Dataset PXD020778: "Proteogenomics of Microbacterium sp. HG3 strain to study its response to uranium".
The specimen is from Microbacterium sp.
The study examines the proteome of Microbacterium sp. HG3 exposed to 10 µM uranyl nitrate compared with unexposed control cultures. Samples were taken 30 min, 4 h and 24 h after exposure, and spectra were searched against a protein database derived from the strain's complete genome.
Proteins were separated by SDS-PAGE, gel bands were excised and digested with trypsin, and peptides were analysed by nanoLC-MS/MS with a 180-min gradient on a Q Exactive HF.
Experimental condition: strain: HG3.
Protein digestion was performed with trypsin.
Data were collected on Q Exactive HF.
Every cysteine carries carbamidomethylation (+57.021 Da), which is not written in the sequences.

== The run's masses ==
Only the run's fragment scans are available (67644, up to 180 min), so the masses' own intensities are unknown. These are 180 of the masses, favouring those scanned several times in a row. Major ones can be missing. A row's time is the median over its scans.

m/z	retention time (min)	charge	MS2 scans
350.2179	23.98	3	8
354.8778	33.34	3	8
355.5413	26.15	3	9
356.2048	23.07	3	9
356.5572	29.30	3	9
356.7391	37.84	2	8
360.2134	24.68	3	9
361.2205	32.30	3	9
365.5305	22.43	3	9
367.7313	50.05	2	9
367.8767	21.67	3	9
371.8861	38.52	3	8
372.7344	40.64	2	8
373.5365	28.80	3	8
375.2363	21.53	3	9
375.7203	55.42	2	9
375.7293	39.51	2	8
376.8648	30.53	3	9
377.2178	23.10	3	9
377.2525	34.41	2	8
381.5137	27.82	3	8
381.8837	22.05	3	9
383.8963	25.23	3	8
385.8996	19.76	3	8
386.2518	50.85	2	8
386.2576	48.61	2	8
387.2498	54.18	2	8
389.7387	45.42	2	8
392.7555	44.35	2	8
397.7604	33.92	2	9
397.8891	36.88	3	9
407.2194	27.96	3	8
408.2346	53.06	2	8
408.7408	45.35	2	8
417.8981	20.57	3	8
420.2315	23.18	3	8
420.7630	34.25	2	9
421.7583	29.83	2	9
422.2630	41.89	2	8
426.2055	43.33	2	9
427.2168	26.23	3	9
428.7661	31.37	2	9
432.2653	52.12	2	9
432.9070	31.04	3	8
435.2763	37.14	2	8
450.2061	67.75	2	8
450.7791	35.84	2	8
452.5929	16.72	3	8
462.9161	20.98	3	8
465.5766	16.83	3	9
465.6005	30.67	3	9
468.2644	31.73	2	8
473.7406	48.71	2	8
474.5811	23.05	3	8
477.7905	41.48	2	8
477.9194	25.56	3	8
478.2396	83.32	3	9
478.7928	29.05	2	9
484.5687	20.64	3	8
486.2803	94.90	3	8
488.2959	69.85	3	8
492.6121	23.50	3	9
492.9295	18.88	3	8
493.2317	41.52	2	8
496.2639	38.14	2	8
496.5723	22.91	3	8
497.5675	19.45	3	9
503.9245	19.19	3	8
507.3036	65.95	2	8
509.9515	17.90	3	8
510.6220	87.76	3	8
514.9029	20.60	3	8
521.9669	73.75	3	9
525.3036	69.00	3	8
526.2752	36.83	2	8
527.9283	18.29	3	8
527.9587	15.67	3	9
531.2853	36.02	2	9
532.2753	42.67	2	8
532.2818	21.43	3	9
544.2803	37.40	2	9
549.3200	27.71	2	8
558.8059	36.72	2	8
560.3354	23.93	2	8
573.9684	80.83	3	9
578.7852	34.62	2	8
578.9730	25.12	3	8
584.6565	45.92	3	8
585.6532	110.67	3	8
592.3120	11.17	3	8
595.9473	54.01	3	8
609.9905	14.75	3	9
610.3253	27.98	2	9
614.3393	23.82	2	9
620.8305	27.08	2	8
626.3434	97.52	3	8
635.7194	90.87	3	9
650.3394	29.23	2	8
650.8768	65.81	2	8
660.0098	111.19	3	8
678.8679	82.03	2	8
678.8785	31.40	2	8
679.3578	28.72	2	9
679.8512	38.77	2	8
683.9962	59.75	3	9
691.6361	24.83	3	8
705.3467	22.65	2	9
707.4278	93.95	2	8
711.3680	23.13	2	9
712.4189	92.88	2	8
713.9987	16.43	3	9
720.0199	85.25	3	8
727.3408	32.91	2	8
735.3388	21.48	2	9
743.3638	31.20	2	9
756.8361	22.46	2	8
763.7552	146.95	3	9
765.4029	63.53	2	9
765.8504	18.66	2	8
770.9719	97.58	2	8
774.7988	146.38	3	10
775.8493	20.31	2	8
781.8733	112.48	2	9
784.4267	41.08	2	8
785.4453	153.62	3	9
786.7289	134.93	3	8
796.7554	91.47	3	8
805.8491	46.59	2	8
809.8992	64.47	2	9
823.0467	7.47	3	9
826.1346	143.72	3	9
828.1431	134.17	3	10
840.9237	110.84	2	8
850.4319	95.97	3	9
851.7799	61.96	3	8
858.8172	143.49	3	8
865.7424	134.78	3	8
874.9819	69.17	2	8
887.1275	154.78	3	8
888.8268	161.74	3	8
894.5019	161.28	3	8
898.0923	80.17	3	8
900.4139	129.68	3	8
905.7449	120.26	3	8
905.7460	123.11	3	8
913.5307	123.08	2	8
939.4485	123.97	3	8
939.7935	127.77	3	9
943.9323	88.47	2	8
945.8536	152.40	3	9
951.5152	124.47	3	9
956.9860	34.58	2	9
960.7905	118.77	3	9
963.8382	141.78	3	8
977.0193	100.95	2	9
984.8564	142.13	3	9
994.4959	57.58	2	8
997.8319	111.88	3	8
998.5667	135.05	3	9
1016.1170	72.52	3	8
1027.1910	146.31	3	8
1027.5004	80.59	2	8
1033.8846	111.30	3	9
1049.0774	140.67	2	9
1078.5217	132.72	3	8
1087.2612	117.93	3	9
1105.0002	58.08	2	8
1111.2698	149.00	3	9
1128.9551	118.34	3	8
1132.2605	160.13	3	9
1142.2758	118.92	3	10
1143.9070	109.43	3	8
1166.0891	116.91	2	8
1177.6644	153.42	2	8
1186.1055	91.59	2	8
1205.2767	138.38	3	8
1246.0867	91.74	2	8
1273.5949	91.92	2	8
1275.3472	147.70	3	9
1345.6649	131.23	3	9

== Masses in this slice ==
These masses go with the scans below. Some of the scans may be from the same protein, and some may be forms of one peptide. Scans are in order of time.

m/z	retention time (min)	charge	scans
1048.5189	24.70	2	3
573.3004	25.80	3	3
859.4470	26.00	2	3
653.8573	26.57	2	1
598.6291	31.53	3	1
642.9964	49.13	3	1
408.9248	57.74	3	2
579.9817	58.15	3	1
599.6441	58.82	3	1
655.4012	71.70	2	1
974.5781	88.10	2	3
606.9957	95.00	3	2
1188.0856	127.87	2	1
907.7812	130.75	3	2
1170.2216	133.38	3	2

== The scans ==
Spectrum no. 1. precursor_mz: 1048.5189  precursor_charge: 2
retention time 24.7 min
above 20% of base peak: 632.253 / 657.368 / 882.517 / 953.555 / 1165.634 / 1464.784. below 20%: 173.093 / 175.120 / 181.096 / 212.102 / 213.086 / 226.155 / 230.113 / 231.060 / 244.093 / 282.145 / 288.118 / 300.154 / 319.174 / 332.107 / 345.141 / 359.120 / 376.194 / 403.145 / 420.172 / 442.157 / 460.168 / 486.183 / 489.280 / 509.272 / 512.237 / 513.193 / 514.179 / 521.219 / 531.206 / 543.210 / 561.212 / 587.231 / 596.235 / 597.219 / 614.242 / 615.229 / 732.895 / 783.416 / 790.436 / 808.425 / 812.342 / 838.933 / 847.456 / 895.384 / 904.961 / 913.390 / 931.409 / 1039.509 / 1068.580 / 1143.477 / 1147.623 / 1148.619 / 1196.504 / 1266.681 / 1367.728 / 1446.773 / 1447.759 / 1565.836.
Assignments:
175.12: y1 +R
319.17: y3 +GS
376.19: y4 +G
489.28: y5 +L
657.37: y7 +PA
882.52: y9 +PK
953.56: y10 +A
1068.58: y11 +D
1165.63: y12 +P
1266.68: y13 +T
1367.73: y14 +T
1464.78: y15 +P
732.90: y15 2+
1565.84: y16 +T
783.42: y16 2+
847.46: y17 2+ +Q
904.96: y18 2+ +D
173.09: b2 +AT
288.12: b3 +D
403.15: b4 +D
531.21: b5 +Q
632.25: b6 +T
931.41: b9 +PTT
1143.48: b11 +PD
1147.62: y12-H2O
1446.77: y15-H2O
1447.76: y15-NH3
838.93: y17-NH3 2+
513.19: b5-H2O
514.18: b5-NH3
614.24: b6-H2O
615.23: b6-NH3
812.34: b8-H2O
913.39: b9-H2O
1196.50: b12-H2O
1039.51: prec-H2O 2+
212.10: int. QT-H2O
213.09: int. PD
226.16: int. PK
230.11: int. QT
231.06: int. DD
244.09: int. DQ
282.15: int. TPT-H2O
300.15: int. TPT
332.11: int. TDD
345.14: int. DQT
359.12: int. DDQ
460.17: int. TDDQ
509.27: int. PDAPK
512.24: int. PTTPD
1148.62: y12-H2O 13C
Best match: ATDDQTPTTPDAPKPALGGSR
Reliability: 99%

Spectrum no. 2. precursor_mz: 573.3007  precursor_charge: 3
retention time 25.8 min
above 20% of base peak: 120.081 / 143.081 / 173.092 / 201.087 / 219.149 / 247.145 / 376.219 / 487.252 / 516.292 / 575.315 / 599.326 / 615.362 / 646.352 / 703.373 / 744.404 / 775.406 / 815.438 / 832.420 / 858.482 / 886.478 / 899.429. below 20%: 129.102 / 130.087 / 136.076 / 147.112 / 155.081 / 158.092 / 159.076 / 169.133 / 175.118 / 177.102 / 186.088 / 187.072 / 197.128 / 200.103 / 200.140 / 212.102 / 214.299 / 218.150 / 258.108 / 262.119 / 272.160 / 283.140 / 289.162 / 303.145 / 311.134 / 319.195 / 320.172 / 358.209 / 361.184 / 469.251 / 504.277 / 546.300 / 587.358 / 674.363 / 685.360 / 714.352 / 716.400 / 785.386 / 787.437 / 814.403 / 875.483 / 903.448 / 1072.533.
Assignments:
147.11: y1 +K
218.15: y2 +A
319.20: y3 +T
376.22: y4 +G
504.28: y5 +Q
575.32: y6 +A
646.35: y7 +A
703.37: y8 +G
832.42: y9 +E
903.45: y10 +A
320.17: b2 +YR
516.29: b4 +PV
615.36: b5 +V
744.40: b6 +E
815.44: b7 +A
886.48: b8 +A
1072.53: b10 +EG
129.10: y1-H2O
130.09: y1-NH3
200.14: y2-H2O
358.21: y4-H2O
487.25: y5-NH3
685.36: y8-H2O
814.40: y9-H2O
303.15: b2-NH3
858.48: a8
143.08: int. AA
155.08: int. TA-H2O
158.09: int. QG-CO
159.08: int. GT
169.13: int. PV-CO
173.09: int. TA
186.09: int. QG
187.07: int. EG
197.13: int. PV
200.10: int. AQ
201.09: int. EA
258.11: int. AEG
136.08: immonium Y
Best match: YRPVVEAAEGAAQGTAK
Reliability: 99%
Likely interfering peptide: VFNADPNVGGR (2+), giving y1 175.12, b2 247.15, y3 289.16, b3 361.18, y6 599.33, y7 714.35, y8 785.39, y9 899.43

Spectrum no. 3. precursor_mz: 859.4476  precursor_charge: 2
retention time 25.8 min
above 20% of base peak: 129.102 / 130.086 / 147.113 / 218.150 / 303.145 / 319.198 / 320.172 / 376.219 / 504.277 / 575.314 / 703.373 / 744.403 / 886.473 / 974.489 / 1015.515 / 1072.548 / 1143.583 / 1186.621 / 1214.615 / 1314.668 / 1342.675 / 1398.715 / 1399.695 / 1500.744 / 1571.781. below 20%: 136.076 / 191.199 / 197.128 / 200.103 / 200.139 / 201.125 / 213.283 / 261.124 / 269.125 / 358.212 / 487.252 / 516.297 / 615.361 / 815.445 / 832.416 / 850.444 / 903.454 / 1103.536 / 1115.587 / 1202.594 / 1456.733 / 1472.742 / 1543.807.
The same neutral mass as scan 2, at another charge and at about the same time. The peaks in common include that scan's y2, y3, y4, y5, y6, y8, y9 and y10.
Assignments:
147.11: y1 +K
218.15: y2 +A
319.20: y3 +T
376.22: y4 +G
504.28: y5 +Q
575.31: y6 +A
703.37: y8 +GA
832.42: y9 +E
903.45: y10 +A
974.49: y11 +A
1103.54: y12 +E
1202.59: y13 +V
1398.72: y15 +PV
320.17: b2 +YR
516.30: b4 +PV
615.36: b5 +V
744.40: b6 +E
815.45: b7 +A
886.47: b8 +A
1015.52: b9 +E
1072.55: b10 +G
1143.58: b11 +A
1214.62: b12 +A
1342.68: b13 +Q
1399.70: b14 +G
1500.74: b15 +T
1571.78: b16 +A
129.10: y1-H2O
130.09: y1-NH3
200.14: y2-H2O
201.13: y2-NH3
358.21: y4-H2O
487.25: y5-NH3
303.15: b2-NH3
1115.59: a11
1186.62: a12
1472.74: a15
850.44: prec-H2O 2+
197.13: int. PV
200.10: int. AQ
136.08: immonium Y
Best match: YRPVVEAAEGAAQGTAK
Reliability: 99%

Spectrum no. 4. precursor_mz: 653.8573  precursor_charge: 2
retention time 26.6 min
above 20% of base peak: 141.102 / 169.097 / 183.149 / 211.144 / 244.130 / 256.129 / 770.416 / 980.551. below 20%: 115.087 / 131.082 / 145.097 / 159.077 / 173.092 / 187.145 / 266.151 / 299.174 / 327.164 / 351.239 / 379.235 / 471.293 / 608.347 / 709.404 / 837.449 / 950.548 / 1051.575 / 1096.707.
Assignments:
770.42: y7
980.55: y9 +PI
1051.58: y10 +A
159.08: b2 +SA
256.13: b3 +P
327.16: b4 +A
131.08: a2
299.17: a4
141.10: int. AP-CO
145.10: int. AT-CO
169.10: int. AP
173.09: int. AT
183.15: int. PI-CO
211.14: int. PI
266.15: int. PAP
379.24: int. PAPI
Best match: SAPAPIPQATTPR
Reliability: 75%

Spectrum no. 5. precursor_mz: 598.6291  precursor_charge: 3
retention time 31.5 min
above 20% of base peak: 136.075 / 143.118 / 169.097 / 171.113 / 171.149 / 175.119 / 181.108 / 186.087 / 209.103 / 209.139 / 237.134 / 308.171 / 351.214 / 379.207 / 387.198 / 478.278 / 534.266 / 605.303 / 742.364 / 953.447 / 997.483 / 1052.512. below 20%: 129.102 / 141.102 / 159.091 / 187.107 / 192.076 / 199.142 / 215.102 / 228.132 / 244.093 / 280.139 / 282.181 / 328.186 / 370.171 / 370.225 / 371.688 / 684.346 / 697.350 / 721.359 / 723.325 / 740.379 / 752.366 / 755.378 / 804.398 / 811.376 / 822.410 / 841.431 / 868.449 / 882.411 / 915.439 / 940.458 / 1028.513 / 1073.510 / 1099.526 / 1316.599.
Assignments:
175.12: y1 +R
387.20: y3 +PD
534.27: y4 +F
605.30: y5 +A
742.36: y6 +H
371.69: y6 2+
841.43: y7 +V
1073.51: y9 +TM
1316.60: y11 +QD
171.11: b2 +VA
379.21: b4 +AH
478.28: b5 +V
721.36: b7 +QD
822.41: b8 +T
953.45: b9 +M
1052.51: b10 +V
370.17: y3-NH3
804.40: b8-H2O
143.12: a2
351.21: a4
181.11: int. AH-CO
209.10: int. AH
209.14: int. HV-CO
228.13: int. VQ
237.13: int. HV
244.09: int. QD
280.14: int. AAH
308.17: int. AHV
Best match: VAAHVQDTMVHAFPDR
Reliability: 99%

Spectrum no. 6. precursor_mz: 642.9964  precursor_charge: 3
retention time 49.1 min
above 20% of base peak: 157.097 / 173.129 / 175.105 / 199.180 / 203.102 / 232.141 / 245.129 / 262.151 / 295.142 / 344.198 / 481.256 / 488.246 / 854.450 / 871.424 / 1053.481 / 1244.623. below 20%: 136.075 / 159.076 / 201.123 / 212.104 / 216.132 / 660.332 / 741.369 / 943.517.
Assignments:
262.15: y2 +SR
488.25: y4 +PE
660.33: y6 +TA
871.42: y8 +PN
1244.62: y11 +PYI
203.10: b2 +TT
175.11: a2
212.10: int. PN
245.13: int. PF
344.20: int. PFV
481.26: int. PFVH
741.37: int. PFVHPY
136.08: immonium Y
Best match: TTPFVHPYIPNTAPESR
Reliability: 90%

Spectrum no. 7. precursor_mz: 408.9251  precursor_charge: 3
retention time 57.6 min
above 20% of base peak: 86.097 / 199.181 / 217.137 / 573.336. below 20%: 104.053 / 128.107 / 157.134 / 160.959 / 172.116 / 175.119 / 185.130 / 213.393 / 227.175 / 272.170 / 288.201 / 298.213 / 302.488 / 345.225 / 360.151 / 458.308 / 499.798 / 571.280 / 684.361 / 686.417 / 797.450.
Assignments:
175.12: y1 +R
288.20: y2 +I
345.23: y3 +G
499.80: y9 2+
227.18: b2 +LL
298.21: b3 +A
199.18: a2
157.13: int. LA-CO
185.13: int. LA
86.10: immonium L/I
Best match: LLAAARQRGIR
Reliability: 80%
Lower-ranked matches: LLALLICRPR (15%)
The fragments do not clearly separate these candidates.

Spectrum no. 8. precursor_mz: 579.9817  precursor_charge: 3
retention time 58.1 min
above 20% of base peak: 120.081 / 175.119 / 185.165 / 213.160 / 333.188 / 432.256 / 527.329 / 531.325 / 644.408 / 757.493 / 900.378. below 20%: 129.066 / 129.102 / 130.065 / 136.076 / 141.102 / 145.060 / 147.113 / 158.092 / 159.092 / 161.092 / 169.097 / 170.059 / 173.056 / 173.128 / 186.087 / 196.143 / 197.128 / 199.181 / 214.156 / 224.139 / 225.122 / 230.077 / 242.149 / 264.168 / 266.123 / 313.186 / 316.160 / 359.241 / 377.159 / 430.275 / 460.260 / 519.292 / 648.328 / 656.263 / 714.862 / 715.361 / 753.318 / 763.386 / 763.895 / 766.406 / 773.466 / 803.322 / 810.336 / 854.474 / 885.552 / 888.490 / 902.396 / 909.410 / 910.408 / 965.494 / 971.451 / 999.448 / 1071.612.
Assignments:
175.12: y1 +R
359.24: y3 +IA
430.28: y4 +A
527.33: y5 +P
264.17: y5 2+
773.47: y7 +FV
888.49: y8 +D
714.86: y13 2+
763.39: y14 2+ +P
213.16: b2 +LV
158.09: y1-NH3
185.17: a2
656.26: int. PGRDDD
120.08: immonium F
715.36: y13 2+ 13C
Best match: LVPPGRDDDFVPAIAR
Reliability: 99%
Likely interfering peptide: QLANKLDAQLIVVGTR (3+), giving b2 242.15, b3 313.19, y3 333.19, y4 432.26, y5 531.33, y6 644.41, y7 757.49, b8 854.47, y8 885.55, y10 1071.61

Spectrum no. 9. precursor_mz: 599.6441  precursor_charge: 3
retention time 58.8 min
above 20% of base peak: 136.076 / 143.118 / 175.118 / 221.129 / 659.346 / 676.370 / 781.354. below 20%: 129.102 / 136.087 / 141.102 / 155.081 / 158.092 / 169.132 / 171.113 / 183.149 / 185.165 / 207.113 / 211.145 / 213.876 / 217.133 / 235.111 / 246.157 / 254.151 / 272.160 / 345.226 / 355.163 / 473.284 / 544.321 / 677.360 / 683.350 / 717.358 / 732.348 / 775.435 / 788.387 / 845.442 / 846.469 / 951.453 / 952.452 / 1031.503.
Assignments:
175.12: y1 +R
246.16: y2 +A
345.23: y3 +V
473.28: y4 +Q
544.32: y5 +A
659.35: y6 +D
788.39: y7 +E
951.45: y8 +Y
676.37: b6
775.44: b7 +V
846.47: b8 +A
158.09: y1-NH3
143.12: int. VA-CO
171.11: int. VA
136.08: immonium Y
952.45: y8 13C
Best match: KATFVEVAYEDAQVAR
Reliability: 99%

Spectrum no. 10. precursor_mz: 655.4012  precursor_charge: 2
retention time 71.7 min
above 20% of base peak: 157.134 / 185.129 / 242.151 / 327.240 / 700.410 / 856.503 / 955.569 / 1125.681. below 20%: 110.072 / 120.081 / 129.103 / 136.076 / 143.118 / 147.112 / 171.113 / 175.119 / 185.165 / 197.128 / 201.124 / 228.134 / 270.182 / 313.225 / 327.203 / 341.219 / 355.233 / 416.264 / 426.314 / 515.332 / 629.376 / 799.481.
Assignments:
175.12: y1 +R
416.26: y3 +QL
515.33: y4 +V
629.38: y5 +N
700.41: y6 +A
799.48: y7 +V
856.50: y8 +G
955.57: y9 +V
1125.68: y11 +GL
185.13: b2 +AI
242.15: b3 +G
355.23: b4 +L
157.13: a2
327.24: a4
143.12: int. IG-CO
171.11: int. IG
228.13: int. VQ
270.18: int. GLV
327.20: int. GLVG
341.22: int. VQL
Best match: AIGLVGVANVQLR
Reliability: 99%

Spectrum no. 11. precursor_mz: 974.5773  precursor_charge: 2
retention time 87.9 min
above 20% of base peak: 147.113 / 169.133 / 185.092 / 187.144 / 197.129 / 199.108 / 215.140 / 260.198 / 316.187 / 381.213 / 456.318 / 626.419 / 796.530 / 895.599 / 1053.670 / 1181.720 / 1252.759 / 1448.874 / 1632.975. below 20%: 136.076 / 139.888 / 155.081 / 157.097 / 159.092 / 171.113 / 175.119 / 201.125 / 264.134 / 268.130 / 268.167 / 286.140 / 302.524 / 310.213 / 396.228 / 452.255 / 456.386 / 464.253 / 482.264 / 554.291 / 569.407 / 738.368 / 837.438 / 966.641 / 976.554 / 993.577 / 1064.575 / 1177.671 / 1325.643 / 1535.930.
Assignments:
147.11: y1 +K
260.20: y2 +I
456.32: y4 +PV
569.41: y5 +L
626.42: y6 +G
796.53: y8 +GL
895.60: y9 +V
966.64: y10 +A
1053.67: y11 +S
1181.72: y12 +Q
1252.76: y13 +A
1448.87: y15 +PV
1535.93: y16 +S
1632.98: y17 +P
215.14: b2 +TL
316.19: b3 +T
197.13: b2-H2O
482.26: b5-H2O
187.14: a2
157.10: int. VG
171.11: int. VA
185.09: int. PS
199.11: int. TP
268.13: int. TPS-H2O
268.17: int. PVA
286.14: int. TPS
310.21: int. LPV
381.21: int. PSPV
396.23: int. PVAQ
554.29: int. PVAQSA
Best match: TLTPSPVAQSAVGLGLPVIK
Reliability: 99%

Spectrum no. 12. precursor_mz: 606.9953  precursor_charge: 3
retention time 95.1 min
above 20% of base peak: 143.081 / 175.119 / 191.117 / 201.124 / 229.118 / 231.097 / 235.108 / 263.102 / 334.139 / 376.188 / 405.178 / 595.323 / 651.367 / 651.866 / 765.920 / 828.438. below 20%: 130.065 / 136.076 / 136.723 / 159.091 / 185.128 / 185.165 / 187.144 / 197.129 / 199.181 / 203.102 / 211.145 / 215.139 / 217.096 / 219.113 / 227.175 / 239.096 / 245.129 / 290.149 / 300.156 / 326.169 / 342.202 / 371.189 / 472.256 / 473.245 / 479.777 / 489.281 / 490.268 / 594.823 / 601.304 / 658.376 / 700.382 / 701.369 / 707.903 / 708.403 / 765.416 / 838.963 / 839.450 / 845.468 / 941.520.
Assignments:
175.12: y1 +R
489.28: y4 +ASR
845.47: y8
479.78: y9 2+ +L
594.82: y11 2+ +TE
651.37: y12 2+ +L
707.90: y13 2+ +L
765.42: y14 2+ +D
838.96: y15 2+ +F
143.08: b2 +AA
290.15: b3 +F
405.18: b4 +D
472.26: y4-NH3
601.30: y5-NH3
700.38: y6-NH3
828.44: y8-NH3
941.52: y9-NH3
300.16: int. ELG
334.14: int. AFD
342.20: int. DLL
376.19: int. FDL
595.32: y11 2+ 13C
651.87: y12 2+ 13C
708.40: y13 2+ 13C
Best match: AAFDLLTELGAVEASRR
Reliability: 99%

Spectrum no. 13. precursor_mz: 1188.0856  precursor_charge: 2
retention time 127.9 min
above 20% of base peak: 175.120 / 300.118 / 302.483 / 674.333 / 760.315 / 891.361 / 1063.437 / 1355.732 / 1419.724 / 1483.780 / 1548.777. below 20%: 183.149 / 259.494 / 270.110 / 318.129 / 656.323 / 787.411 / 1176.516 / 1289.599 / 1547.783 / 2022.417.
Assignments: -
Best match: unknown

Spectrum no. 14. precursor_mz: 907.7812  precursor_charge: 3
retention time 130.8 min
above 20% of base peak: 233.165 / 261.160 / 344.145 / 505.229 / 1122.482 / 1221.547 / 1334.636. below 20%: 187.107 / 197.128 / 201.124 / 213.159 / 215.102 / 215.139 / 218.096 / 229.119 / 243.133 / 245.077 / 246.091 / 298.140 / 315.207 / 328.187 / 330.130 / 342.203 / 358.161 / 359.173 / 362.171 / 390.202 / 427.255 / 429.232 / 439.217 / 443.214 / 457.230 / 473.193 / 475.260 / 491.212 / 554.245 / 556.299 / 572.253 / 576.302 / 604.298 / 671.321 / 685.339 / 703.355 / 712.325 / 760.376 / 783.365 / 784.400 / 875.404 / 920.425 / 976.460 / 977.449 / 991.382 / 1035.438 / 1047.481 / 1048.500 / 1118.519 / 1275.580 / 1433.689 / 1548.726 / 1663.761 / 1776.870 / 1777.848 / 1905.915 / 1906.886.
Assignments:
712.33: y6
783.37: y7 +A
920.43: y8 +H
1035.44: y9 +D
1122.48: y10 +S
1221.55: y11 +V
1334.64: y12 +L
1433.69: y13 +V
1548.73: y14 +D
1663.76: y15 +D
261.16: b2 +FL
390.20: b3 +E
505.23: b4 +D
604.30: b5 +V
243.13: y2-H2O
233.17: a2
576.30: a5
187.11: int. VS
201.12: int. VE-CO
213.16: int. VI
215.10: int. DV
229.12: int. VE
245.08: int. ED
328.19: int. DVI
330.13: int. DDV
342.20: int. IVE
344.15: int. EDV
358.16: int. LED
427.26: int. DVIV
443.21: int. IDDV
457.23: int. LEDV
Best match: FLEDVIVEIDDVLVSDHAGHQEEL
Reliability: 99%

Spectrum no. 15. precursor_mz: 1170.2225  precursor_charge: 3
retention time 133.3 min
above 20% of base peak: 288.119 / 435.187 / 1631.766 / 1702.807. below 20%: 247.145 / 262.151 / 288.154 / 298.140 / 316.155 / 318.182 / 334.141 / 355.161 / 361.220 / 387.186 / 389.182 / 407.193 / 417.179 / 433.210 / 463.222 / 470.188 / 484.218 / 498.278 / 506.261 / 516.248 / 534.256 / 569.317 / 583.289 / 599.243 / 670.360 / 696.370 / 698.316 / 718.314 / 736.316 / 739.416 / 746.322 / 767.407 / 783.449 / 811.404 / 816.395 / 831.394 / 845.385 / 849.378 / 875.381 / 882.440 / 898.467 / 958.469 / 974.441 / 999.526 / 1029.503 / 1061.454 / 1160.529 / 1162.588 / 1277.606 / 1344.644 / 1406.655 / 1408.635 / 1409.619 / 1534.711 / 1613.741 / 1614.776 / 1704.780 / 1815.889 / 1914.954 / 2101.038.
Assignments:
262.15: y2 +SR
361.22: y3 +V
498.28: y4 +H
569.32: y5 +A
670.36: y6 +T
783.45: y7 +I
898.47: y8 +D
999.53: y9 +T
1162.59: y10 +Y
1277.61: y11 +D
1406.66: y12 +E
1534.71: y14 +GA
1631.77: y15 +P
816.40: y15 2+
1702.81: y16 +A
1815.89: y17 +L
1914.95: y18 +V
2101.04: y19 +W
288.12: b3 +TDA
435.19: b4 +F
534.26: b5 +V
736.32: b7 +SD
1408.64: b13
1613.74: y15-H2O
417.18: b4-H2O
516.25: b5-H2O
831.39: b8-H2O
407.19: a4
506.26: a5
247.15: int. FV
298.14: int. PAE
318.18: int. AFV
334.14: int. DAF
355.16: int. PGAE
433.21: int. DAFV
463.22: int. SDLF
470.19: int. PGAED
484.22: int. PAEW
583.29: int. PAEWV
696.37: int. PAEWVL
Best match: TDAFVSDLFDPAEWVLAPGAEDYTDITAHVSR
Reliability: 99%

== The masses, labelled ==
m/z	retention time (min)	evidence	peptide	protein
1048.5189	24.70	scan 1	ATDDQTPTTPDAPKPALGGSR	-
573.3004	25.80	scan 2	YRPVVEAAEGAAQGTAK	-
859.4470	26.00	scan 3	YRPVVEAAEGAAQGTAK	-
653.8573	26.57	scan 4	SAPAPIPQATTPR (uncertain)	-
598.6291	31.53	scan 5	VAAHVQDTMVHAFPDR	-
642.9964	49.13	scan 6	TTPFVHPYIPNTAPESR	-
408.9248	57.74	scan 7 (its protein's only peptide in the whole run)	LLAAARQRGIR (uncertain)	Alpha-amylase (A0A2T7VQ03), if the peptide is right (rests on one peptide)
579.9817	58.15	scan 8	LVPPGRDDDFVPAIAR	ATP-grasp domain-containing protein (A0AAD3ZYL4)
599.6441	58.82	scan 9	KATFVEVAYEDAQVAR	-
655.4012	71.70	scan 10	AIGLVGVANVQLR	ATP-grasp domain-containing protein (A0AAD3ZYL4)
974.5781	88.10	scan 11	TLTPSPVAQSAVGLGLPVIK	-
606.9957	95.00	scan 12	AAFDLLTELGAVEASRR	-
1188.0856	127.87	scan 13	unknown	-
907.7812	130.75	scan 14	FLEDVIVEIDDVLVSDHAGHQEEL	ATP-grasp domain-containing protein (A0AAD3ZYL4)
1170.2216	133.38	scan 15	TDAFVSDLFDPAEWVLAPGAEDYTDITAHVSR	-

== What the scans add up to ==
- Scans 8, 10 and 14: 3 peptides of ATP-grasp domain-containing protein (F6W70_14220, A0AAD3ZYL4, Microbacterium maritypicum). These scans cover residues 52-67, 237-249 and 306-329 of its 329 residues.